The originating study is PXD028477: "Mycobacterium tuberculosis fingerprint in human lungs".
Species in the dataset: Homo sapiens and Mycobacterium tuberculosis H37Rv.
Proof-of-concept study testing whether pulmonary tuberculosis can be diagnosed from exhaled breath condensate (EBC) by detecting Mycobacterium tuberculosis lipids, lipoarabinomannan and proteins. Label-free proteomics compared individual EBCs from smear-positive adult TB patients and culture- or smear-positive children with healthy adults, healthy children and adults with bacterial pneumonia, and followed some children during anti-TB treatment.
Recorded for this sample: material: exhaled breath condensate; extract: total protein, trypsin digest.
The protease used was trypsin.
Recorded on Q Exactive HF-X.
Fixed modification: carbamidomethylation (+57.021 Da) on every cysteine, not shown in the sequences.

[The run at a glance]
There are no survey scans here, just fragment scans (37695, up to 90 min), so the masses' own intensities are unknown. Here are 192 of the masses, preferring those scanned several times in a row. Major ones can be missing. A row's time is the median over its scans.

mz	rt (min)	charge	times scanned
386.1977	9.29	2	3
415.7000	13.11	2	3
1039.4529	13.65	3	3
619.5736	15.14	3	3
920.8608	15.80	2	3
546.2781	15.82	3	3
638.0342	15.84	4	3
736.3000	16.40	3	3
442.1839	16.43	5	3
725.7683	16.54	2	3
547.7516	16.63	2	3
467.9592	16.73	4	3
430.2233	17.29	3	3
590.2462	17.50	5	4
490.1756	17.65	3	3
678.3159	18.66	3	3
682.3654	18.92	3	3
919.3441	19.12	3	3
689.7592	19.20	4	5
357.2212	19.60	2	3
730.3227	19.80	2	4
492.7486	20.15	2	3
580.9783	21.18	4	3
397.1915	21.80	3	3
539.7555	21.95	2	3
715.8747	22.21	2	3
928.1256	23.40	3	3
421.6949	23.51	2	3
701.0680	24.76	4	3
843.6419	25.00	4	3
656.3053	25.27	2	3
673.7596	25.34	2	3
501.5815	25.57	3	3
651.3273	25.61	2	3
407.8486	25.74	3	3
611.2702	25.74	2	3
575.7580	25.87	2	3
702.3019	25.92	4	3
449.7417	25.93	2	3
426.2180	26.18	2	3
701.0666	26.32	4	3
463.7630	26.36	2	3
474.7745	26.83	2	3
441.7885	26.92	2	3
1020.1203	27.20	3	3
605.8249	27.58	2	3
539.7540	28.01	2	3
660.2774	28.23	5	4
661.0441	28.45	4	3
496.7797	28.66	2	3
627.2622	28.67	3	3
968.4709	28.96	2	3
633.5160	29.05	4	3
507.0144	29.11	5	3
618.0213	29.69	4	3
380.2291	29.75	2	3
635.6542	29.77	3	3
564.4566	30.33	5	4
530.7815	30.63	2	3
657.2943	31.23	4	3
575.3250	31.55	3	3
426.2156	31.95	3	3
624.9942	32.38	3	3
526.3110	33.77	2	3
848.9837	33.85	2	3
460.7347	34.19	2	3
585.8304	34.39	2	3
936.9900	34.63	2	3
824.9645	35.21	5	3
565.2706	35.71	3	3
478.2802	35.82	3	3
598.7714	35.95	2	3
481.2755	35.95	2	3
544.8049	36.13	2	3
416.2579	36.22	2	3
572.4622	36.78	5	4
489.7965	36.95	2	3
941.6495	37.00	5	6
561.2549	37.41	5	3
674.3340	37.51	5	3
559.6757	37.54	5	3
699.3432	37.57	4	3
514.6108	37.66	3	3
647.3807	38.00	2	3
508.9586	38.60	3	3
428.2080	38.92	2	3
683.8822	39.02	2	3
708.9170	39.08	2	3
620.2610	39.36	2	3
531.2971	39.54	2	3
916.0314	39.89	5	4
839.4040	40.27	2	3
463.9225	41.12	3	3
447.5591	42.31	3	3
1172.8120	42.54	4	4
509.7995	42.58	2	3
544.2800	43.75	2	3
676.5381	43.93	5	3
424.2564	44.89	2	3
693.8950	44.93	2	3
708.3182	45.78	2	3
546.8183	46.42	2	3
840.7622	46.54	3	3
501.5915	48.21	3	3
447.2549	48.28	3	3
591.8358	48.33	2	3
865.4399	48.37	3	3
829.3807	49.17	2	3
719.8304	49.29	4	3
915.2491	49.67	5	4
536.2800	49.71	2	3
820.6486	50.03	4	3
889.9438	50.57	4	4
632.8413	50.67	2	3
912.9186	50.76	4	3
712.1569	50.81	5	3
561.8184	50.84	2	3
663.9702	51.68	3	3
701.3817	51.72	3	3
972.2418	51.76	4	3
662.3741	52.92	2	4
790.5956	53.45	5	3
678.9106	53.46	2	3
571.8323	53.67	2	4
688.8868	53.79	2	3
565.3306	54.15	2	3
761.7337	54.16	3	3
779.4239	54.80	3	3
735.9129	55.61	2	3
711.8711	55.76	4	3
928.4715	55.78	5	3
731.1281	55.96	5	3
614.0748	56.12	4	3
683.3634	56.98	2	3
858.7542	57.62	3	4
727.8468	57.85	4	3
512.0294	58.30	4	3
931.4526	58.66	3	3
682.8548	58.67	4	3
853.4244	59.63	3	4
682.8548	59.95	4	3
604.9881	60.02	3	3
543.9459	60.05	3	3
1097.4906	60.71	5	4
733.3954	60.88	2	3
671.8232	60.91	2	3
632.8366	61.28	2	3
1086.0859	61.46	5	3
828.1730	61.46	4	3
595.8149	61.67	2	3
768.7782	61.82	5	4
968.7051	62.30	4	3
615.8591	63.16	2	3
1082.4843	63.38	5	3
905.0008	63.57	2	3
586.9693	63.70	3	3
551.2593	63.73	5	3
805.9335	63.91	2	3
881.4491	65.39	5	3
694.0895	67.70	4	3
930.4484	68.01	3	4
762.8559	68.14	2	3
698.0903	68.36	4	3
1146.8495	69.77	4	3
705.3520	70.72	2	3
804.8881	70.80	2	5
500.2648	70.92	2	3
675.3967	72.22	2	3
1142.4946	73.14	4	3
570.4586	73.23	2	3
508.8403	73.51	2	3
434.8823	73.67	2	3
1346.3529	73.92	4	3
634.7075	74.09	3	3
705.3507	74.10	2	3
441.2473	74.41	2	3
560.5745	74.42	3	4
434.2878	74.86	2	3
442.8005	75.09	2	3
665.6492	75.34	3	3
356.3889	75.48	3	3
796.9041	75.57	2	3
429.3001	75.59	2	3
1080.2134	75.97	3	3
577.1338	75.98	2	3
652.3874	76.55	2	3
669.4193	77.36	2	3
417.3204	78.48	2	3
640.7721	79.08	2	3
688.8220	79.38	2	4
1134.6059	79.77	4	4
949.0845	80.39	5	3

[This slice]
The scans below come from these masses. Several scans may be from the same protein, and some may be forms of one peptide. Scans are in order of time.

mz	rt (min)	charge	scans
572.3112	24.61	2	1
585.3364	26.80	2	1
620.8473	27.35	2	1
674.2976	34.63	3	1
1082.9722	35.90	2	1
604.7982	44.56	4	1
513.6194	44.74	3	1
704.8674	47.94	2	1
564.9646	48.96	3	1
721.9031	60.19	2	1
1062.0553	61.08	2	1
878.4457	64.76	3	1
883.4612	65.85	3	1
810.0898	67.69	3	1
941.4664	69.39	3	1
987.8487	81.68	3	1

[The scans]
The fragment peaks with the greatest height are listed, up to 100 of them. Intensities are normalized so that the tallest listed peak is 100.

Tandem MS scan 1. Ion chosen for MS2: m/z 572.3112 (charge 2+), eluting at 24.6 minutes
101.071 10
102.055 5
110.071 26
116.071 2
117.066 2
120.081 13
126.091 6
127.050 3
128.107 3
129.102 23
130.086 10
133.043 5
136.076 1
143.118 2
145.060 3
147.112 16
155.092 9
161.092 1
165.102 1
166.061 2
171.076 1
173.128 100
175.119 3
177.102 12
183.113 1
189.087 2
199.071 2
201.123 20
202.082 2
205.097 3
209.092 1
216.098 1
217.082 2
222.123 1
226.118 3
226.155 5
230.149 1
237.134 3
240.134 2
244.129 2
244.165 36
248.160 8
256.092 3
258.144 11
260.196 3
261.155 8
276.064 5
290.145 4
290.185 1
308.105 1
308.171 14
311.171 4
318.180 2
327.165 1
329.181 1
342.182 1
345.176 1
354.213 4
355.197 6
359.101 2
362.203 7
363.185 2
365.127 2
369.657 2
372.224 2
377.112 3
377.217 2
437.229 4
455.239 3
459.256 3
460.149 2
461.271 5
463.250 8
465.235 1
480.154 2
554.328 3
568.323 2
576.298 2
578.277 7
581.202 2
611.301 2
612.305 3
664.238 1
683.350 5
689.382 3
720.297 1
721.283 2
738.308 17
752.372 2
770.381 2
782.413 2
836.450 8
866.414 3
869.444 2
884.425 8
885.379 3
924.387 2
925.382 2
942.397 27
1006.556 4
Fragment ions:
| m/z | ion |
|---|---|
| 147.112 | y1 +K |
| 260.196 | y2 +I |
| 461.271 | y4 +SN |
| 576.298 | y5 +D |
| 689.382 | y6 +L |
| 836.450 | y7 +F |
| 1006.556 | y8 +K[Acetyl] |
| 308.171 | b2 +HK[Acetyl] |
| 455.239 | b3 +F |
| 568.323 | b4 +L |
| 683.350 | b5 +D |
| 342.182 | b5(2+) |
| 770.381 | b6 +S |
| 884.425 | b7 +N |
| 129.102 | y1-H2O |
| 130.086 | y1-NH3 |
| 437.229 | b3-H2O |
| 752.372 | b6-H2O |
| 866.414 | b7-H2O |
| 110.071 | immonium H |
| 120.081 | immonium F |
| 126.091 | immonium K(ac)-NH3 |
| 143.118 | immonium K(ac) |
Peptide call: HK[Acetyl]FLDSNIK, highly likely
Protein: Apolipoprotein B-100 (APOB, P04114)

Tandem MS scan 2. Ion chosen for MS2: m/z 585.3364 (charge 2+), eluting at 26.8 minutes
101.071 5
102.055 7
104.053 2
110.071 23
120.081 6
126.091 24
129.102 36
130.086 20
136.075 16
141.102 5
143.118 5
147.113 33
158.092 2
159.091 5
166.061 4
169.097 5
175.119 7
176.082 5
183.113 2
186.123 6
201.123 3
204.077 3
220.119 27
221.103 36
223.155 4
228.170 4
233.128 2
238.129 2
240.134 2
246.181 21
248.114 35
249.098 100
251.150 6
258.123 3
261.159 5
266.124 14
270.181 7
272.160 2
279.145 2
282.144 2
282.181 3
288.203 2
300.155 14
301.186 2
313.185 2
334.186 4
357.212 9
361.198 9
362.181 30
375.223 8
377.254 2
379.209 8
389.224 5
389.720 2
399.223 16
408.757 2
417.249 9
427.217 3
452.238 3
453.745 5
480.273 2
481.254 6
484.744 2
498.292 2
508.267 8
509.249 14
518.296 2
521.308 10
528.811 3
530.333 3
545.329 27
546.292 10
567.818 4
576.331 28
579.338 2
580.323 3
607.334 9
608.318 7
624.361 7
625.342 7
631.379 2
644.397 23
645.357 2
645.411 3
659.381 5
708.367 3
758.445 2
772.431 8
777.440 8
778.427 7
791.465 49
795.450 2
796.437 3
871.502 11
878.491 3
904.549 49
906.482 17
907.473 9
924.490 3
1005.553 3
Fragment ions:
| m/z | ion |
|---|---|
| 147.113 | y1 +K |
| 246.181 | y2 +V |
| 375.223 | y3 +E |
| 545.329 | y4 +K[Acetyl] |
| 644.397 | y5 +V |
| 791.465 | y6 +F |
| 904.549 | y7 +L |
| 521.308 | y8(2+) +H |
| 266.124 | b2 +QH |
| 379.209 | b3 +L |
| 625.342 | b5 +FV |
| 795.450 | b6 +K[Acetyl] |
| 924.490 | b7 +E |
| 129.102 | y1-H2O |
| 130.086 | y1-NH3 |
| 228.170 | y2-H2O |
| 357.212 | y3-H2O |
| 248.114 | b2-H2O |
| 249.098 | b2-NH3 |
| 361.198 | b3-H2O |
| 362.181 | b3-NH3 |
| 508.267 | b4-H2O |
| 509.249 | b4-NH3 |
| 607.334 | b5-H2O |
| 608.318 | b5-NH3 |
| 777.440 | b6-H2O |
| 778.427 | b6-NH3 |
| 389.224 | b6-H2O(2+) |
| 389.720 | b6-NH3(2+) |
| 906.482 | b7-H2O |
| 907.473 | b7-NH3 |
| 453.745 | b7-H2O(2+) |
| 1005.553 | b8-H2O |
| 101.071 | a1 |
| 238.129 | a2 |
| 576.331 | p-H2O(2+) |
| 223.155 | int(HL-CO) |
| 251.150 | int(HL) |
| 261.159 | int(LF) |
| 270.181 | int(VK[Acetyl]) |
| 272.160 | int(K[Acetyl]E-CO) |
| 282.144 | int(K[Acetyl]E-H2O) |
| 300.155 | int(K[Acetyl]E) |
| 399.223 | int(VK[Acetyl]E) |
| 417.249 | int(FVK[Acetyl]) |
| 498.292 | int(VK[Acetyl]EV) |
| 530.333 | int(LFVK[Acetyl]) |
| 546.292 | int(FVK[Acetyl]E) |
| 102.055 | immonium E |
| 110.071 | immonium H |
| 120.081 | immonium F |
| 126.091 | immonium K(ac)-NH3 |
| 143.118 | immonium K(ac) |
Peptide call: QHLFVK[Acetyl]EVK, highly likely
Protein: Apolipoprotein B-100 (APOB, P04114)

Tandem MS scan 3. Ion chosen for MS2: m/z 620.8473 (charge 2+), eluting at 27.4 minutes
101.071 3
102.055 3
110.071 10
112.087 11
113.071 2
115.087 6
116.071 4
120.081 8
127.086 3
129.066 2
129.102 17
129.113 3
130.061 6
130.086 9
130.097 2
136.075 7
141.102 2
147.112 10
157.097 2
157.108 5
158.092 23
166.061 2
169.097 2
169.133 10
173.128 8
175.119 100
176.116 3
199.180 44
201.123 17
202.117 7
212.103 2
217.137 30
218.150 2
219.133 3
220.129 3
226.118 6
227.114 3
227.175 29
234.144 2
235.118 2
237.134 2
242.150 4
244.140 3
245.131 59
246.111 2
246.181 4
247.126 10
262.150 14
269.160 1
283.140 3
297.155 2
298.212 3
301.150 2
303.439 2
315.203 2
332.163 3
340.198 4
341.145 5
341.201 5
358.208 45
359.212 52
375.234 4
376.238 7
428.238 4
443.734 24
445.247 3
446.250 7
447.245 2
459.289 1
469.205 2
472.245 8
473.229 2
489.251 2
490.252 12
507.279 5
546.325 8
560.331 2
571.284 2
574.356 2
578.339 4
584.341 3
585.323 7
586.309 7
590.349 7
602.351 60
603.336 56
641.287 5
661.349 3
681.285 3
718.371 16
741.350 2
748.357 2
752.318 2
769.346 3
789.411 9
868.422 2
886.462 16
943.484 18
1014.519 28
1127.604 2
Fragment ions:
| m/z | ion |
|---|---|
| 147.112 | y1 +K |
| 246.181 | y2 +V |
| 459.289 | y4 +NV |
| 546.325 | y5 +S |
| 661.349 | y6 +D |
| 718.371 | y7 +G |
| 789.411 | y8 +A |
| 886.462 | y9 +P |
| 443.734 | y9(2+) |
| 943.484 | y10 +G |
| 472.245 | y10(2+) |
| 1014.519 | y11 +A |
| 1127.604 | y12 +L |
| 227.175 | b2 +IL |
| 298.212 | b3 +A |
| 129.102 | y1-H2O |
| 130.086 | y1-NH3 |
| 199.180 | a2 |
| 226.118 | int(AGP) |
| 242.150 | int(LAG) |
| 283.140 | int(GPAG) |
| 297.155 | int(AGPA) |
| 301.150 | int(SNV) |
| 341.145 | int(PAGD) |
Peptide call: ILAGPAGDSNVVK, almost certain
Protein: von Willebrand factor (VWF, P04275)

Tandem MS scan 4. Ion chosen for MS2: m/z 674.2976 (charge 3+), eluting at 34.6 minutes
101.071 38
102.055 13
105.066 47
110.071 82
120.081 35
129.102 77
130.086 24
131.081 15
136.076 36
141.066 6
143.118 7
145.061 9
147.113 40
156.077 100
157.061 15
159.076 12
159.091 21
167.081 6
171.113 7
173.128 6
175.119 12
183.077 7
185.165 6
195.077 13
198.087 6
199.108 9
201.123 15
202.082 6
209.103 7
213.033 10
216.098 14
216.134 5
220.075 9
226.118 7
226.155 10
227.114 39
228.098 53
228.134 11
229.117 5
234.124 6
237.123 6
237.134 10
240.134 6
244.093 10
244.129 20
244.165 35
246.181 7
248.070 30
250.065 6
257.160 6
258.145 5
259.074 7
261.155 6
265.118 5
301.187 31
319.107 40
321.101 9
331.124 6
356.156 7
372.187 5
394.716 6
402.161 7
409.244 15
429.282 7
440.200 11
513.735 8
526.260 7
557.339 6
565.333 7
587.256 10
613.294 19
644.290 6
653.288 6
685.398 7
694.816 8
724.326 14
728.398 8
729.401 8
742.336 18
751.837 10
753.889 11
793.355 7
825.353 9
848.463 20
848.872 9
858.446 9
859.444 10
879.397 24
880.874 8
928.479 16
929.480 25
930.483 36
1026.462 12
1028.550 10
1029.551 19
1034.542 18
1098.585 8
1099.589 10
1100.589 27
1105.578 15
Fragment ions:
| m/z | ion |
|---|---|
| 156.077 | y1 +H |
| 227.114 | y2 +A |
| 356.156 | y3 +E |
| 526.260 | y5 +GL |
| 613.294 | y6 +S |
| 742.336 | y7 +E |
| 879.397 | y8 +H |
| 440.200 | y8(2+) |
| 1026.462 | y9 +F |
| 513.735 | y9(2+) |
| 644.290 | y11(2+) +NF |
| 694.816 | y12(2+) +T |
| 751.837 | y13(2+) +N |
| 825.353 | y14(2+) +M[Oxidation] |
| 145.061 | b2 +SG |
| 244.129 | b3 +V |
| 372.187 | b4 +Q |
| 209.103 | y2-H2O |
| 724.326 | y7-H2O |
| 793.355 | y14-CH4SO(2+) |
| 880.874 | y15-NH3(2+) |
| 226.118 | b3-H2O |
| 216.134 | a3 |
| 240.134 | int(SGL-H2O) |
| 258.145 | int(SGL) |
| 101.071 | immonium Q |
| 102.055 | immonium E |
| 110.071 | immonium H |
| 120.081 | immonium F |
Peptide call: SGVQM[Oxidation]NTNFFHESGLEAH, almost certain
Protein: Apolipoprotein B-100 (APOB, P04114)

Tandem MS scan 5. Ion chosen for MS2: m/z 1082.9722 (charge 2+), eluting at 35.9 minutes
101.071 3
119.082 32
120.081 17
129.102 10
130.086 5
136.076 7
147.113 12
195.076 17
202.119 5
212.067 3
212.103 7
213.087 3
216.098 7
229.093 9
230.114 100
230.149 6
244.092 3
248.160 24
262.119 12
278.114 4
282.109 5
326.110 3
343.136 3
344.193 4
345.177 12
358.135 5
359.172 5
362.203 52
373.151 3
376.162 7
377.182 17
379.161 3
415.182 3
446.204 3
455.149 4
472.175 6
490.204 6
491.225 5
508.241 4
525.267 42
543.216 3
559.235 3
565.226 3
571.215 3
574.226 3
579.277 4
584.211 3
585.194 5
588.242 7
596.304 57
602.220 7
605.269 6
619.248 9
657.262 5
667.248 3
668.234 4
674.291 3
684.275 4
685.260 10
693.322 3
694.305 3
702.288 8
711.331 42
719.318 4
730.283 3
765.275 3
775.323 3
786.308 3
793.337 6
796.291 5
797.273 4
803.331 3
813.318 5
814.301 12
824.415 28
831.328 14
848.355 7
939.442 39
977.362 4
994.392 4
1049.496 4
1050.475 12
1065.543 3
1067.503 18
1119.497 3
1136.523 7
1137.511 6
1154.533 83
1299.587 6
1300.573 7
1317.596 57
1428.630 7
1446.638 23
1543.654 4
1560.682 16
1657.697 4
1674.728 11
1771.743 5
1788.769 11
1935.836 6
Fragment ions:
| m/z | ion |
|---|---|
| 147.113 | y1 +K |
| 248.160 | y2 +T |
| 362.203 | y3 +N |
| 525.267 | y4 +Y |
| 596.304 | y5 +A |
| 711.331 | y6 +D |
| 824.415 | y7 +L |
| 939.442 | y8 +D |
| 1067.503 | y9 +Q |
| 1154.533 | y10 +S |
| 1317.596 | y11 +Y |
| 1446.638 | y12 +E |
| 1560.682 | y13 +N |
| 1674.728 | y14 +N |
| 1788.769 | y15 +N |
| 1935.836 | y16 +F |
| 230.114 | b2 +TQ |
| 377.182 | b3 +F |
| 491.225 | b4 +N |
| 605.269 | b5 +N |
| 719.318 | b6 +N |
| 848.355 | b7 +E |
| 129.102 | y1-H2O |
| 130.086 | y1-NH3 |
| 230.149 | y2-H2O |
| 344.193 | y3-H2O |
| 345.177 | y3-NH3 |
| 508.241 | y4-NH3 |
| 579.277 | y5-NH3 |
| 693.322 | y6-H2O |
| 694.305 | y6-NH3 |
| 1049.496 | y9-H2O |
| 1050.475 | y9-NH3 |
| 1136.523 | y10-H2O |
| 1137.511 | y10-NH3 |
| 1299.587 | y11-H2O |
| 1300.573 | y11-NH3 |
| 1428.630 | y12-H2O |
| 1543.654 | y13-NH3 |
| 1657.697 | y14-NH3 |
| 1771.743 | y15-NH3 |
| 212.103 | b2-H2O |
| 213.087 | b2-NH3 |
| 359.172 | b3-H2O |
| 588.242 | b5-NH3 |
| 702.288 | b6-NH3 |
| 831.328 | b7-NH3 |
| 994.392 | b8-NH3 |
| 202.119 | a2 |
| 216.098 | int(SQ) |
| 229.093 | int(NN) |
| 244.092 | int(NE) |
| 262.119 | int(FN) |
| 278.114 | int(YN) |
| 343.136 | int(NNN) |
| 358.135 | int(NNE) |
| 376.162 | int(FNN) |
| 379.161 | int(YSQ) |
| 415.182 | int(DLDA) |
| 490.204 | int(FNNN) |
| 101.071 | immonium Q |
| 120.081 | immonium F |
| 136.076 | immonium Y |
Peptide call: TQFNNNEYSQDLDAYNTK, almost certain
Protein: Apolipoprotein B-100 (APOB, P04114)

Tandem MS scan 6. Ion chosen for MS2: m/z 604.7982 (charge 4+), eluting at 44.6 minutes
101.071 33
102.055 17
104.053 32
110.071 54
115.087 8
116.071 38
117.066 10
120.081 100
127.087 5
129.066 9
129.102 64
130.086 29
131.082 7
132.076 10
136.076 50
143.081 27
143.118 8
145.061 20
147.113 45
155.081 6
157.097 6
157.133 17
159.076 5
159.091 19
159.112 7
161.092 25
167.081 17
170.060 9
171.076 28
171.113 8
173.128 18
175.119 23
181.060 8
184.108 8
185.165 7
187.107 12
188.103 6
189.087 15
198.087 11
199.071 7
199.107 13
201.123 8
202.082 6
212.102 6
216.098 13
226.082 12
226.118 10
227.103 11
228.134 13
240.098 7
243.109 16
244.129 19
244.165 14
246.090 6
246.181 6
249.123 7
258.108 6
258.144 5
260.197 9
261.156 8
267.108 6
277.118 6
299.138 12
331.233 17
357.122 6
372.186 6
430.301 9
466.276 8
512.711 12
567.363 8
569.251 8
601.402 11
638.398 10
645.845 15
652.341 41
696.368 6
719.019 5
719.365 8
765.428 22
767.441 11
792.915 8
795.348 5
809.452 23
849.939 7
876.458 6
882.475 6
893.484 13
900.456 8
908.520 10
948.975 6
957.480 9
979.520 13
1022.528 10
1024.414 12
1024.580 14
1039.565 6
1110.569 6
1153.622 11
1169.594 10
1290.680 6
Against scan 4, the neutral mass is about 395.29 Da heavier. The peaks in common include scan 4's b2, b3 and b4.
Fragment ions:
| m/z | ion |
|---|---|
| 147.113 | y1 +K |
| 260.197 | y2 +L |
| 331.233 | y3 +A |
| 430.301 | y4 +V |
| 567.363 | y5 +H |
| 638.398 | y6 +A |
| 767.441 | y7 +E |
| 1024.580 | y10 +SGL |
| 1153.622 | y11 +E |
| 1290.680 | y12 +H |
| 645.845 | y12(2+) |
| 792.915 | y14(2+) +FF |
| 849.939 | y15(2+) +N |
| 900.456 | y16(2+) +T |
| 957.480 | y17(2+) +N |
| 145.061 | b2 +SG |
| 244.129 | b3 +V |
| 372.186 | b4 +Q |
| 129.102 | y1-H2O |
| 130.086 | y1-NH3 |
| 948.975 | y17-NH3(2+) |
| 226.118 | b3-H2O |
| 117.066 | a2 |
| 258.144 | int(SGL) |
| 101.071 | immonium Q |
| 102.055 | immonium E |
| 104.053 | immonium M |
| 110.071 | immonium H |
| 120.081 | immonium F |
Peptide call: SGVQMNTNFFHESGLEAHVALK, almost certain
Protein: Apolipoprotein B-100 (APOB, P04114)

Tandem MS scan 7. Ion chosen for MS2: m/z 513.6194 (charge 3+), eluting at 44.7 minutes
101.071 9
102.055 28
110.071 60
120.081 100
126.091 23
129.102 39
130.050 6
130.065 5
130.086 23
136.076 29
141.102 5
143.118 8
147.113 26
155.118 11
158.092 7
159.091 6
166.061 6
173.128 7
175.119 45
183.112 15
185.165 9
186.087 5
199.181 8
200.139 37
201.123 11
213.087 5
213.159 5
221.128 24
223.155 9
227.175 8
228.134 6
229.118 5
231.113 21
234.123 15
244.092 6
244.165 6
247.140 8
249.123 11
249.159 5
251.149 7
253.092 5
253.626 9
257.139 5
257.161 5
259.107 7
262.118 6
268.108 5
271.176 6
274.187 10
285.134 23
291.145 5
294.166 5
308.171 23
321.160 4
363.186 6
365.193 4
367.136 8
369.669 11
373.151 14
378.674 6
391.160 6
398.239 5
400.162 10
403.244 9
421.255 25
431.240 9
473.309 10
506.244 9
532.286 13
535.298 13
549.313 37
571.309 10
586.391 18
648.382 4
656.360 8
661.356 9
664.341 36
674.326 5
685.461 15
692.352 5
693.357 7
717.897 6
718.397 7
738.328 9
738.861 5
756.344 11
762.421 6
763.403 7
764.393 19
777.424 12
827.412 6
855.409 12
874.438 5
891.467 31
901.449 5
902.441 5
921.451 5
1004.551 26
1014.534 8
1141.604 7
Fragment ions:
| m/z | ion |
|---|---|
| 175.119 | y1 +R |
| 274.187 | y2 +V |
| 421.255 | y3 +F |
| 549.313 | y4 +Q |
| 664.341 | y5 +D |
| 777.424 | y6 +I |
| 891.467 | y7 +N |
| 1004.551 | y8 +I |
| 1141.604 | y9 +H |
| 571.309 | y9(2+) |
| 656.360 | y10(2+) +K[Acetyl] |
| 228.134 | b2 +NL |
| 398.239 | b3 +K[Acetyl] |
| 535.298 | b4 +H |
| 648.382 | b5 +I |
| 762.421 | b6 +N |
| 158.092 | y1-NH3 |
| 257.161 | y2-NH3 |
| 403.244 | y3-H2O |
| 532.286 | y4-NH3 |
| 874.438 | y7-NH3 |
| 200.139 | a2 |
| 365.193 | int(HIN) |
| 391.160 | int(DQF) |
| 101.071 | immonium Q |
| 110.071 | immonium H |
| 120.081 | immonium F |
| 126.091 | immonium K(ac)-NH3 |
| 143.118 | immonium K(ac) |
Peptide call: NLK[Acetyl]HINIDQFVR, highly likely
Protein: Apolipoprotein B-100 (APOB, P04114)

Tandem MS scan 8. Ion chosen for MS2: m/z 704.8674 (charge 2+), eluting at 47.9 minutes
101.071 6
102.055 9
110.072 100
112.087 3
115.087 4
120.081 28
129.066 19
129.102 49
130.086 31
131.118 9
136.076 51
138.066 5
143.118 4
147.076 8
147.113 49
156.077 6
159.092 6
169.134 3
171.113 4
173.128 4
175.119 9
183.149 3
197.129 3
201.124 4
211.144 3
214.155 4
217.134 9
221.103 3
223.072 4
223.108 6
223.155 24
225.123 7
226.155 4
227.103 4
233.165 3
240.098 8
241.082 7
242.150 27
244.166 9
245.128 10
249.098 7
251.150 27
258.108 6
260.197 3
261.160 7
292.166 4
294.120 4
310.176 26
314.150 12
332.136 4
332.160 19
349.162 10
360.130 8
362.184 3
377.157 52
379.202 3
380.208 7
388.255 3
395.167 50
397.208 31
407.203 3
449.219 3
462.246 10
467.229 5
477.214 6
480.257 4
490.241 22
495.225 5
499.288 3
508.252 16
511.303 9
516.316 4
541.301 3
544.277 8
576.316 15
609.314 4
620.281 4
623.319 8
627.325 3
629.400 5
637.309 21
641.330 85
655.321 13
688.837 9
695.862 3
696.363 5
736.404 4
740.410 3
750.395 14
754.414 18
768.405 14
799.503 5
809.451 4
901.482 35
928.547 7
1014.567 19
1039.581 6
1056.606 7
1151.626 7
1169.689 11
Fragment ions:
| m/z | ion |
|---|---|
| 147.113 | y1 +K |
| 310.176 | y2 +Y |
| 397.208 | y3 +S |
| 544.277 | y4 +F |
| 641.330 | y5 +P |
| 754.414 | y6 +L |
| 901.482 | y7 +F |
| 1014.567 | y8 +L |
| 1151.626 | y9 +H |
| 576.316 | y9(2+) |
| 258.108 | b2 +EQ |
| 395.167 | b3 +H |
| 508.252 | b4 +L |
| 655.321 | b5 +F |
| 768.405 | b6 +L |
| 129.102 | y1-H2O |
| 130.086 | y1-NH3 |
| 292.166 | y2-H2O |
| 379.202 | y3-H2O |
| 623.319 | y5-H2O |
| 736.404 | y6-H2O |
| 240.098 | b2-H2O |
| 241.082 | b2-NH3 |
| 377.157 | b3-H2O |
| 490.241 | b4-H2O |
| 637.309 | b5-H2O |
| 750.395 | b6-H2O |
| 102.055 | a1 |
| 480.257 | a4 |
| 627.325 | a5 |
| 740.410 | a6 |
| 695.862 | p-H2O(2+) |
| 183.149 | int(LP-CO) |
| 211.144 | int(LP) |
| 217.134 | int(PF-CO) |
| 223.155 | int(HL-CO) |
| 233.165 | int(LF-CO) |
| 245.128 | int(PF) |
| 251.150 | int(HL) |
| 261.160 | int(LF) |
| 314.150 | int(PFS-H2O) |
| 332.160 | int(PFS) |
| 495.225 | int(PFSY) |
| 511.303 | int(HLFL) |
| 101.071 | immonium Q |
| 110.072 | immonium H |
| 120.081 | immonium F |
| 136.076 | immonium Y |
| 696.363 | p-H2O(2+) M+1 |
Peptide call: EQHLFLPFSYK, almost certain
Protein: Apolipoprotein B-100 (APOB, P04114)

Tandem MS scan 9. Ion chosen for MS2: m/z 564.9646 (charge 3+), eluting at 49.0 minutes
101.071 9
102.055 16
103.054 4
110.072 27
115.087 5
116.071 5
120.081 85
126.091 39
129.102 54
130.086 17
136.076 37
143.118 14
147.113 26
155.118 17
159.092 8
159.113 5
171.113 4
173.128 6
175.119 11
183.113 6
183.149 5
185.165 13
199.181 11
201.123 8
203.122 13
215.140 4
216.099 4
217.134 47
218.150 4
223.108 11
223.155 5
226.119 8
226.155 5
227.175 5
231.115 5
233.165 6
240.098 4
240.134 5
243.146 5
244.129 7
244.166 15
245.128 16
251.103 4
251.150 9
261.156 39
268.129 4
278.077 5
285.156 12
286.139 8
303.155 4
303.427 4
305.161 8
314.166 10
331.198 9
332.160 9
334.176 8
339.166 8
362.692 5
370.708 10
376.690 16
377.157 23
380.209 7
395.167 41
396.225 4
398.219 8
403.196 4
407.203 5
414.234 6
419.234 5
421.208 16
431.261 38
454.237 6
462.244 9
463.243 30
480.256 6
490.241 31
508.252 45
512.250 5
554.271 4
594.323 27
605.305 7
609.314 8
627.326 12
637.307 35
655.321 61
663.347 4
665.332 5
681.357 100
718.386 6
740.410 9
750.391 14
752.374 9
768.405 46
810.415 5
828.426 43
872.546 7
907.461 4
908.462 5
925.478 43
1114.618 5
Compared with scan 8, this peptide measures about 284.15 Da heavier. The peaks in common include scan 8's b3, b4, b5, b6 and y1. Moved by the same mass, divided by the ion's charge: that scan's y2 to 594.323 (y4 here), y3 to 681.357 (y5 here), y4 to 828.426 (y6 here), y5 to 925.478 (y7 here), y9(2+) to 718.386 (y11(2+) here).
Fragment ions:
| m/z | ion |
|---|---|
| 147.113 | y1 +K |
| 261.156 | y2 +N |
| 431.261 | y3 +K[Acetyl] |
| 594.323 | y4 +Y |
| 681.357 | y5 +S |
| 828.426 | y6 +F |
| 925.478 | y7 +P |
| 463.243 | y7(2+) |
| 718.386 | y11(2+) |
| 395.167 | b3 +EQH |
| 508.252 | b4 +L |
| 655.321 | b5 +F |
| 768.405 | b6 +L |
| 129.102 | y1-H2O |
| 130.086 | y1-NH3 |
| 243.146 | y2-H2O |
| 244.129 | y2-NH3 |
| 414.234 | y3-NH3 |
| 663.347 | y5-H2O |
| 810.415 | y6-H2O |
| 907.461 | y7-H2O |
| 454.237 | y7-H2O(2+) |
| 240.098 | b2-H2O |
| 377.157 | b3-H2O |
| 490.241 | b4-H2O |
| 637.307 | b5-H2O |
| 750.391 | b6-H2O |
| 102.055 | a1 |
| 480.256 | a4 |
| 627.326 | a5 |
| 740.410 | a6 |
| 217.134 | int(PF-CO) |
| 223.108 | int(SY-CO) |
| 223.155 | int(HL-CO) |
| 245.128 | int(PF) |
| 251.103 | int(SY) |
| 251.150 | int(HL) |
| 285.156 | int(K[Acetyl]N) |
| 332.160 | int(PFS) |
| 334.176 | int(YK[Acetyl]) |
| 398.219 | int(HLF) |
| 403.196 | int(SYK[Acetyl]-H2O) |
| 421.208 | int(SYK[Acetyl]) |
| 665.332 | int(PFSYK[Acetyl]) |
| 101.071 | immonium Q |
| 110.072 | immonium H |
| 120.081 | immonium F |
| 126.091 | immonium K(ac)-NH3 |
| 136.076 | immonium Y |
| 143.118 | immonium K(ac) |
Peptide call: EQHLFLPFSYK[Acetyl]NK, highly likely
Protein: Apolipoprotein B-100 (APOB, P04114)

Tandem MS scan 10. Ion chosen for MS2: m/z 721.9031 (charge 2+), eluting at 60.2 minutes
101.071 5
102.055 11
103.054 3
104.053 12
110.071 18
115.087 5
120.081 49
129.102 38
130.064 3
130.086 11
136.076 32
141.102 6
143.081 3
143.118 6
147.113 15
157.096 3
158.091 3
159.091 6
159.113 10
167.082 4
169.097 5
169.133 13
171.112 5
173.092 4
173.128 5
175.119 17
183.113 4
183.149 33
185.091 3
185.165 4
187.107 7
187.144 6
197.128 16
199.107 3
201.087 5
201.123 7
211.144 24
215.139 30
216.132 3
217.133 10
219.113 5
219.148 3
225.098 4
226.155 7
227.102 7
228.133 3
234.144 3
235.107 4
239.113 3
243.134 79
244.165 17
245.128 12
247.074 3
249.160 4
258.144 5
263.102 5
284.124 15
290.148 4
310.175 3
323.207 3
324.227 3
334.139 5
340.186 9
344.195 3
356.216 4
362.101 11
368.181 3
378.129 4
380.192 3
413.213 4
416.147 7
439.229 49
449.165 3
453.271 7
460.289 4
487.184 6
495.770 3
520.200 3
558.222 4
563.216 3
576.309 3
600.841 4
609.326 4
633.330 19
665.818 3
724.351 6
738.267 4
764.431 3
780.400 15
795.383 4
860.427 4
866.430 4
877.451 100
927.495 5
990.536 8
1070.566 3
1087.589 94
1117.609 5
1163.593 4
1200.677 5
Fragment ions:
| m/z | ion |
|---|---|
| 175.119 | y1 +R |
| 576.309 | y5 |
| 633.330 | y6 +G |
| 780.400 | y7 +F |
| 877.451 | y8 +P |
| 439.229 | y8(2+) |
| 990.536 | y9 +L |
| 495.770 | y9(2+) |
| 1087.589 | y10 +P |
| 1200.677 | y11 +I |
| 600.841 | y11(2+) |
| 243.134 | b2 +IE |
| 356.216 | b3 +I |
| 453.271 | b4 +P |
| 158.091 | y1-NH3 |
| 860.427 | y8-NH3 |
| 1070.566 | y10-NH3 |
| 215.139 | a2 |
| 183.149 | int(IP-CO) |
| 211.144 | int(IP) |
| 217.133 | int(PF-CO) |
| 228.133 | int(GK[Acetyl]) |
| 245.128 | int(PF) |
| 258.144 | int(K[Acetyl]S) |
| 324.227 | int(IPL) |
| 340.186 | int(EIP) |
| 102.055 | immonium E |
| 120.081 | immonium F |
| 143.118 | immonium K(ac) |
Peptide call: IEIPLPFGGK[Acetyl]SSR, more likely than not
Protein: Apolipoprotein B-100 (APOB, P04114), if the peptide is right

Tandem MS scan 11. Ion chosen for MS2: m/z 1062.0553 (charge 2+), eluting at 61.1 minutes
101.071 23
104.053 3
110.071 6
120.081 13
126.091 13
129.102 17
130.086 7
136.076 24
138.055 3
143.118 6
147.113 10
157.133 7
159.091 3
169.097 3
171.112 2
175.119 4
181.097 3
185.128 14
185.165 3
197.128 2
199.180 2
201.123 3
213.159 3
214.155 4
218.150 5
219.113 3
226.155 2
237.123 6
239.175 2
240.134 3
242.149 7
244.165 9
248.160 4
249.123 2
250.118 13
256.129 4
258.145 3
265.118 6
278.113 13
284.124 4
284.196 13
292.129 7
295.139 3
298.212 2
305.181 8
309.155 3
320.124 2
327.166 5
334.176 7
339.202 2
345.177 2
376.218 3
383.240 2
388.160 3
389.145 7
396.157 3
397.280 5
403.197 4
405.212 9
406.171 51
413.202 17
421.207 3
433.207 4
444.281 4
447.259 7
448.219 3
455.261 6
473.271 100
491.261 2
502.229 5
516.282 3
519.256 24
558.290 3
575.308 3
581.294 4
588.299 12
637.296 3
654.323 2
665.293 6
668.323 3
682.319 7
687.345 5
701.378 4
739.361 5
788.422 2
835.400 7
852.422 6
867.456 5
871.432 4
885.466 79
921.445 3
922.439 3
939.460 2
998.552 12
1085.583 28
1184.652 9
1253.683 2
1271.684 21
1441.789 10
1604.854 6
Fragment ions:
| m/z | ion |
|---|---|
| 147.113 | y1 +K |
| 218.150 | y2 +A |
| 305.181 | y3 +S |
| 376.218 | y4 +A |
| 473.271 | y5 +P |
| 588.299 | y6 +D |
| 701.378 | y7 +L |
| 788.422 | y8 +S |
| 885.466 | y9 +P |
| 998.552 | y10 +L |
| 1085.583 | y11 +S |
| 1184.652 | y12 +V |
| 1271.684 | y13 +S |
| 1441.789 | y14 +K[Acetyl] |
| 1604.854 | y15 +Y |
| 278.113 | b2 +NY |
| 406.171 | b3 +Q |
| 519.256 | b4 +L |
| 682.319 | b5 +Y |
| 852.422 | b6 +K[Acetyl] |
| 939.460 | b7 +S |
| 129.102 | y1-H2O |
| 130.086 | y1-NH3 |
| 201.123 | y2-NH3 |
| 455.261 | y5-H2O |
| 867.456 | y9-H2O |
| 491.261 | y10-NH3(2+) |
| 1253.683 | y13-H2O |
| 388.160 | b3-H2O |
| 389.145 | b3-NH3 |
| 502.229 | b4-NH3 |
| 665.293 | b5-NH3 |
| 835.400 | b6-NH3 |
| 921.445 | b7-H2O |
| 250.118 | a2 |
| 654.323 | a5 |
| 169.097 | int(PA) |
| 214.155 | int(QL-CO) |
| 240.134 | int(K[Acetyl]S-H2O) |
| 242.149 | int(QL) |
| 256.129 | int(PAS) |
| 258.145 | int(K[Acetyl]S) |
| 284.124 | int(DPA) |
| 292.129 | int(YQ) |
| 327.166 | int(PASA) |
| 334.176 | int(YK[Acetyl]) |
| 403.197 | int(YK[Acetyl]S-H2O) |
| 405.212 | int(YQL) |
| 413.202 | int(PSLD) |
| 421.207 | int(YK[Acetyl]S) |
| 447.259 | int(LYK[Acetyl]) |
| 581.294 | int(PSLDPA) |
| 101.071 | immonium Q |
| 126.091 | immonium K(ac)-NH3 |
| 136.076 | immonium Y |
| 143.118 | immonium K(ac) |
Peptide call: NYQLYK[Acetyl]SVSLPSLDPASAK, highly likely
Protein: Apolipoprotein B-100 (APOB, P04114)

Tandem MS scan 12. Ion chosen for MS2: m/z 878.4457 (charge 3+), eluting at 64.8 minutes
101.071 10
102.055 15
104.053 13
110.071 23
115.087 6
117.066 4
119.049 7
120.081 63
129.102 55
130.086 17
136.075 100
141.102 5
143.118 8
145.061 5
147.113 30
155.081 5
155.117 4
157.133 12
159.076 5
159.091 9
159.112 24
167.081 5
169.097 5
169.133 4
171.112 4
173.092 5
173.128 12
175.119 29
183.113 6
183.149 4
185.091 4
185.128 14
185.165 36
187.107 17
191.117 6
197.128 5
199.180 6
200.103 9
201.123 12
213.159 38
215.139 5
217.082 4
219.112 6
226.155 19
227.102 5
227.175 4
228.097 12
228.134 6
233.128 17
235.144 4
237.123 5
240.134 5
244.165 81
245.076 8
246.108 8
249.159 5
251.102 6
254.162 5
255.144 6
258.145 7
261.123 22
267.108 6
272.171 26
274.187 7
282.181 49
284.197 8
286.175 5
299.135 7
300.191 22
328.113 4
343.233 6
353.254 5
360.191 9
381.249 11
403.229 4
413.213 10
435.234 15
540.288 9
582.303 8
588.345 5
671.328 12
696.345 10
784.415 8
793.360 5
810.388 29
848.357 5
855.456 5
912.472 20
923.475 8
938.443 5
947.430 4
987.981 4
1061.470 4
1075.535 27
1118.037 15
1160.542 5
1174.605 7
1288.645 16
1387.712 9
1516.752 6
Fragment ions:
| m/z | ion |
|---|---|
| 175.119 | y1 +R |
| 274.187 | y2 +V |
| 403.229 | y3 +E |
| 540.288 | y4 +H |
| 671.328 | y5 +M |
| 784.415 | y6 +I |
| 855.456 | y7 +A |
| 912.472 | y8 +G |
| 1075.535 | y9 +Y |
| 1174.605 | y10 +V |
| 1288.645 | y11 +N |
| 1387.712 | y12 +V |
| 1516.752 | y13 +E |
| 938.443 | y17(2+) |
| 987.981 | y18(2+) +V |
| 1118.037 | y20(2+) +PY |
| 213.159 | b2 +LV |
| 300.191 | b3 +S |
| 282.181 | b3-H2O |
| 381.249 | b4-H2O |
| 185.165 | a2 |
| 286.175 | int(VSV) |
| 360.191 | int(VPY) |
| 102.055 | immonium E |
| 104.053 | immonium M |
| 110.071 | immonium H |
| 136.075 | immonium Y |
Peptide call: LVSVPYVGGNMEVNVYGAIMHEVR, almost certain
Protein: von Willebrand factor (VWF, P04275)

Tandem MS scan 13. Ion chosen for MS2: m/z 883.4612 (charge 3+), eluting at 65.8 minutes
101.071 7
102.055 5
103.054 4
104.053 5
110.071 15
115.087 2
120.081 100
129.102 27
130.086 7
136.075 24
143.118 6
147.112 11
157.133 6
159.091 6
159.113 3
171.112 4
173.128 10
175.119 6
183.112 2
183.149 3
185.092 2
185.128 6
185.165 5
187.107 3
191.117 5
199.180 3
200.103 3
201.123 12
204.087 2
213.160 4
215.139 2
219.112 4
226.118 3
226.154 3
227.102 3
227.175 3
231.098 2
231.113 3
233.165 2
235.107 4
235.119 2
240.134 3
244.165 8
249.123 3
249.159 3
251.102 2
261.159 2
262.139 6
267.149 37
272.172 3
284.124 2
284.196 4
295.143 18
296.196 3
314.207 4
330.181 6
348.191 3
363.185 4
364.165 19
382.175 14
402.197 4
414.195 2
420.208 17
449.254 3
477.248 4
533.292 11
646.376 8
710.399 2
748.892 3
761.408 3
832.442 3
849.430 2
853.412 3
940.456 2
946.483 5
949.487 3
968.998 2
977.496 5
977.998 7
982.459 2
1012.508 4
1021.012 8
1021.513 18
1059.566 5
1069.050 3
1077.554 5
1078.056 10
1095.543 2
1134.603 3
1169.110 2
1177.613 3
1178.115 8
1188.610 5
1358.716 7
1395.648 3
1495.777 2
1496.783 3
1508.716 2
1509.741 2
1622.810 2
Fragment ions:
| m/z | ion |
|---|---|
| 147.112 | y1 +K |
| 262.139 | y2 +D |
| 363.185 | y3 +T |
| 420.208 | y4 +G |
| 533.292 | y5 +L |
| 267.149 | y5(2+) |
| 646.376 | y6 +I |
| 761.408 | y7 +D |
| 832.442 | y8 +A |
| 946.483 | y9 +N |
| 1059.566 | y10 +L |
| 1188.610 | y11 +E |
| 1358.716 | y13 +GL |
| 1495.777 | y14 +H |
| 977.496 | y19(2+) |
| 1021.012 | y20(2+) +S |
| 1077.554 | y21(2+) +L |
| 1177.613 | y23(2+) +SL |
| 295.143 | b2 +FF |
| 382.175 | b3 +S |
| 129.102 | y1-H2O |
| 130.086 | y1-NH3 |
| 402.197 | y4-H2O |
| 1012.508 | y20-NH3(2+) |
| 1069.050 | y21-NH3(2+) |
| 364.165 | b3-H2O |
| 477.248 | b4-H2O |
| 143.118 | int(GL-CO) |
| 171.112 | int(GL) |
| 173.128 | int(SL-CO) |
| 183.112 | int(SL-H2O) |
| 199.180 | int(LL-CO) |
| 201.123 | int(SL) |
| 227.175 | int(LL) |
| 235.107 | int(FS) |
| 284.196 | int(ILG) |
| 296.196 | int(SLL-H2O) |
| 314.207 | int(SLL) |
| 330.181 | int(FSL-H2O) |
| 348.191 | int(FSL) |
| 414.195 | int(LNAD) |
| 102.055 | immonium E |
| 110.071 | immonium H |
| 120.081 | immonium F |
| 977.998 | y19(2+) M+1 |
| 1021.513 | y20(2+) M+1 |
| 1078.056 | y21(2+) M+1 |
| 1496.783 | y14 M+1 |
Peptide call: FFSLLSGSLNSHGLELNADILGTDK, almost certain
Protein: Apolipoprotein B-100 (APOB, P04114)

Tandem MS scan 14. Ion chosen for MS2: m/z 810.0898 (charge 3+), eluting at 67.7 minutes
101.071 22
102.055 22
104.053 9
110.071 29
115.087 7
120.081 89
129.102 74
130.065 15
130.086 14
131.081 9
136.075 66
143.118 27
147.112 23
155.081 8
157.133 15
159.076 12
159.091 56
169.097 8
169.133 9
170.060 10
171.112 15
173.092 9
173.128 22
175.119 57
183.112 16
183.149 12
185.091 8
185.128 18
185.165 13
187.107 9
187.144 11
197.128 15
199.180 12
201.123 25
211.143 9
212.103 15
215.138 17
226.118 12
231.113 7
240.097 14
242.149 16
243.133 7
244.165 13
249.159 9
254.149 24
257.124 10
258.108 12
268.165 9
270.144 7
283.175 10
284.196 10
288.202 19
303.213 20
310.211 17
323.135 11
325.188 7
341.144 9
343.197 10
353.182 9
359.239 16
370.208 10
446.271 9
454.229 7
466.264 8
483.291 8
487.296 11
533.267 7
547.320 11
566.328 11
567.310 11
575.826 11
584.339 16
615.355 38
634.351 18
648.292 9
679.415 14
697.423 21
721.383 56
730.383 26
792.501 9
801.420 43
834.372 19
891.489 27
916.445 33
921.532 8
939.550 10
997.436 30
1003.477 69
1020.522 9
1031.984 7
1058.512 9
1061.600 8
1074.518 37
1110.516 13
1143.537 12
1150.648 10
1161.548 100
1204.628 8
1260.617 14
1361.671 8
Fragment ions:
| m/z | ion |
|---|---|
| 175.119 | y1 +R |
| 288.202 | y2 +L |
| 359.239 | y3 +A |
| 487.296 | y4 +Q |
| 615.355 | y5 +Q |
| 730.383 | y6 +D |
| 801.420 | y7 +A |
| 916.445 | y8 +D |
| 1003.477 | y9 +S |
| 1074.518 | y10 +A |
| 1161.548 | y11 +S |
| 1260.617 | y12 +V |
| 1361.671 | y13 +T |
| 215.138 | b2 +LT |
| 584.339 | b5 +IQQ |
| 697.423 | b6 +L |
| 939.550 | b8 +LE |
| 1143.537 | y11-H2O |
| 197.128 | b2-H2O |
| 310.211 | b3-H2O |
| 566.328 | b5-H2O |
| 567.310 | b5-NH3 |
| 679.415 | b6-H2O |
| 792.501 | b7-H2O |
| 921.532 | b8-H2O |
| 1150.648 | b10-H2O |
| 187.144 | a2 |
| 325.188 | int(TIQ-H2O) |
| 343.197 | int(TIQ) |
| 370.208 | int(IQQ) |
| 483.291 | int(IQQL) |
| 101.071 | immonium Q |
| 102.055 | immonium E |
Peptide call: LTIQQLLEQTVSASDADQQALR, almost certain
Protein: Inter-alpha-trypsin inhibitor heavy chain H4 (ITIH4, Q14624)

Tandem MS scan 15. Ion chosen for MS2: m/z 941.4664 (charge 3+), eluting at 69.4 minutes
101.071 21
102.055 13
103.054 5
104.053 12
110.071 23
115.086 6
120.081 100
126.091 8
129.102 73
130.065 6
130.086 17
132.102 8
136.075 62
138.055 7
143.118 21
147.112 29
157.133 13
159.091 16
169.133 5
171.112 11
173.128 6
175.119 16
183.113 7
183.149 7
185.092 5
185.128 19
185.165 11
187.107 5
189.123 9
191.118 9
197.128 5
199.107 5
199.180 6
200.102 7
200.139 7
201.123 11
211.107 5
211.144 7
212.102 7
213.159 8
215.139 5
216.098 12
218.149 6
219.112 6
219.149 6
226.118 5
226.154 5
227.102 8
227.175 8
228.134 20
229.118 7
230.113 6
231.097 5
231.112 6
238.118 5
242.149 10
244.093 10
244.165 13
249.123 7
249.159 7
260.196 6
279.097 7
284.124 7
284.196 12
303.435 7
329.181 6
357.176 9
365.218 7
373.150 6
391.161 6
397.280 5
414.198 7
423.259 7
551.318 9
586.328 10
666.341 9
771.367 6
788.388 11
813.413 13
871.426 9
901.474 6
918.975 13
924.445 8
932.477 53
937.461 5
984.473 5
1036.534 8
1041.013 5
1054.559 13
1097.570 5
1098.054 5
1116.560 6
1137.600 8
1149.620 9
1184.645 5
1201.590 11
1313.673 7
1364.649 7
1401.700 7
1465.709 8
Fragment ions:
| m/z | ion |
|---|---|
| 147.112 | y1 +K |
| 260.196 | y2 +I |
| 423.259 | y3 +Y |
| 551.318 | y4 +Q |
| 666.341 | y5 +D |
| 813.413 | y6 +F |
| 1054.559 | y8 +IQ |
| 1201.590 | y9 +M[Oxidation] |
| 1364.649 | y10 +Y |
| 1465.709 | y11 +T |
| 228.134 | b2 +IN |
| 788.388 | b6 |
| 901.474 | b7 +L |
| 1116.560 | b9 +SQ |
| 129.102 | y1-H2O |
| 130.086 | y1-NH3 |
| 924.445 | y7-NH3 |
| 1036.534 | y8-H2O |
| 1401.700 | y11-CH4SO |
| 211.107 | b2-NH3 |
| 771.367 | b6-NH3 |
| 932.477 | b15-H2O(2+) |
| 200.139 | a2 |
| 329.181 | int(LSQ) |
| 373.150 | int(FNE-H2O) |
| 391.161 | int(FNE) |
| 414.198 | int(NEK[Acetyl]) |
| 101.071 | immonium Q |
| 102.055 | immonium E |
| 104.053 | immonium M |
| 120.081 | immonium F |
| 126.091 | immonium K(ac)-NH3 |
| 136.075 | immonium Y |
| 143.118 | immonium K(ac) |
Peptide call: INFNEK[Acetyl]LSQLQTYM[Oxidation]IQFDQYIK, highly likely
Protein: Apolipoprotein B-100 (APOB, P04114)

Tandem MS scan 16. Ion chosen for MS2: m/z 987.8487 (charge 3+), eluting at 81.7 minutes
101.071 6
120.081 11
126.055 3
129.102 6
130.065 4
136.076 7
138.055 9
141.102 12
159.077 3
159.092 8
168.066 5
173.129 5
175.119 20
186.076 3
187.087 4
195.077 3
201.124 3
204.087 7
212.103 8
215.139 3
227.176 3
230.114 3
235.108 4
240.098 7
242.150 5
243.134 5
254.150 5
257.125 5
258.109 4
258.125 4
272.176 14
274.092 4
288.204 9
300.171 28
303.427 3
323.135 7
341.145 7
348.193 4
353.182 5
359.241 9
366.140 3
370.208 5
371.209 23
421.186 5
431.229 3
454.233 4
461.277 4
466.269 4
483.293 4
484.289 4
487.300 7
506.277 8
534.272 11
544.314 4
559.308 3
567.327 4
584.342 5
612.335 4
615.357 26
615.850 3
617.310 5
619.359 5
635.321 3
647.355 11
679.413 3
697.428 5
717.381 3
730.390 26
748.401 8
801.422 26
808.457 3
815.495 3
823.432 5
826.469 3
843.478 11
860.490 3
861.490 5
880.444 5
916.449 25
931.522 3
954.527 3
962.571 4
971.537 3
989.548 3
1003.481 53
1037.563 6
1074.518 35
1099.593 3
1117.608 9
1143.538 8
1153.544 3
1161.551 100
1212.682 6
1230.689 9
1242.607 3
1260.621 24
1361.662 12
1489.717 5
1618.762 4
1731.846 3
Relative to scan 14, this peptide measures about 533.28 Da heavier. The peaks in common include scan 14's y6, y7, y8, y9, y10, y11, y12 and y13. Shifted by that mass: that scan's b2 to 748.401 (b6 here), b5 to 1117.608 (b9 here), b6 to 1230.689 (b10 here).
Fragment ions:
| m/z | ion |
|---|---|
| 175.119 | y1 +R |
| 288.204 | y2 +L |
| 359.241 | y3 +A |
| 487.300 | y4 +Q |
| 615.357 | y5 +Q |
| 730.390 | y6 +D |
| 801.422 | y7 +A |
| 916.449 | y8 +D |
| 1003.481 | y9 +S |
| 1074.518 | y10 +A |
| 1161.551 | y11 +S |
| 1260.621 | y12 +V |
| 1361.662 | y13 +T |
| 1489.717 | y14 +Q |
| 1618.762 | y15 +E |
| 1731.846 | y16 +L |
| 300.171 | b2 +LW |
| 371.209 | b3 +A |
| 534.272 | b4 +Y |
| 647.355 | b5 +L |
| 748.401 | b6 +T |
| 861.490 | b7 +I |
| 989.548 | b8 +Q |
| 1117.608 | b9 +Q |
| 1230.689 | b10 +L |
| 1143.538 | y11-H2O |
| 1242.607 | y12-H2O |
| 843.478 | b7-H2O |
| 971.537 | b8-H2O |
| 1099.593 | b9-H2O |
| 1212.682 | b10-H2O |
| 272.176 | a2 |
| 506.277 | a4 |
| 619.359 | a5 |
| 159.077 | int(SA) |
| 173.129 | int(TV-CO) |
| 201.124 | int(TV) |
| 212.103 | int(QT-H2O) |
| 215.139 | int(LT) |
| 227.176 | int(LL) |
| 230.114 | int(QT) |
| 235.108 | int(AY) |
| 240.098 | int(EQ-H2O) |
| 242.150 | int(IQ) |
| 243.134 | int(LE) |
| 257.125 | int(QQ) |
| 258.109 | int(EQ) |
| 258.125 | int(WA) |
| 348.193 | int(AYL) |
| 370.208 | int(IQQ) |
| 421.186 | int(WAY) |
| 483.293 | int(IQQL) |
| 101.071 | immonium Q |
| 136.076 | immonium Y |
| 159.092 | immonium W |
Peptide call: LWAYLTIQQLLEQTVSASDADQQALR, almost certain
Protein: Inter-alpha-trypsin inhibitor heavy chain H4 (ITIH4, Q14624)

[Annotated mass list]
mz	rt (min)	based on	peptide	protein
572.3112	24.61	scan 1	HK[Acetyl]FLDSNIK	APOB
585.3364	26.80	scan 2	QHLFVK[Acetyl]EVK	APOB
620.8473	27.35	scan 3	ILAGPAGDSNVVK	VWF
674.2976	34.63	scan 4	SGVQM[Oxidation]NTNFFHESGLEAH	APOB
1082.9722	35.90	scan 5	TQFNNNEYSQDLDAYNTK	APOB
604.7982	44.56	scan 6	SGVQMNTNFFHESGLEAHVALK	APOB
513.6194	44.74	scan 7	NLK[Acetyl]HINIDQFVR	APOB
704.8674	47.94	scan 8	EQHLFLPFSYK	APOB
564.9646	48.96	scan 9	EQHLFLPFSYK[Acetyl]NK	APOB
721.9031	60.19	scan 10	IEIPLPFGGK[Acetyl]SSR (uncertain)	APOB, if the peptide is right
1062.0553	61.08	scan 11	NYQLYK[Acetyl]SVSLPSLDPASAK	APOB
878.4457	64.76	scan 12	LVSVPYVGGNMEVNVYGAIMHEVR	VWF
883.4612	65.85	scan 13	FFSLLSGSLNSHGLELNADILGTDK	APOB
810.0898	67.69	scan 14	LTIQQLLEQTVSASDADQQALR	ITIH4
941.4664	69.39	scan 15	INFNEK[Acetyl]LSQLQTYM[Oxidation]IQFDQYIK	APOB
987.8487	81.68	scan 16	LWAYLTIQQLLEQTVSASDADQQALR	ITIH4

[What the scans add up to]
- Scans 1, 2, 4, 5, 6, 7, 8, 9, 11, 13 and 15: 11 peptides of Apolipoprotein B-100 (APOB, P04114). These scans cover residues 263-275, 636-654, 897-918, 1428-1436, 1477-1485, 1611-1635, 1985-2002, 2098-2109 and 2165-2186 of its 4563 residues. Scan 10 may belong here too.
- Scans 3 and 12: 2 peptides of von Willebrand factor (VWF, P04275). These scans cover residues 1838-1850 and 2028-2051 of its 2813 residues.
- Scans 14 and 16: 2 peptides of Inter-alpha-trypsin inhibitor heavy chain H4 (ITIH4, Q14624). These scans cover residues 547-572 of its 930 residues.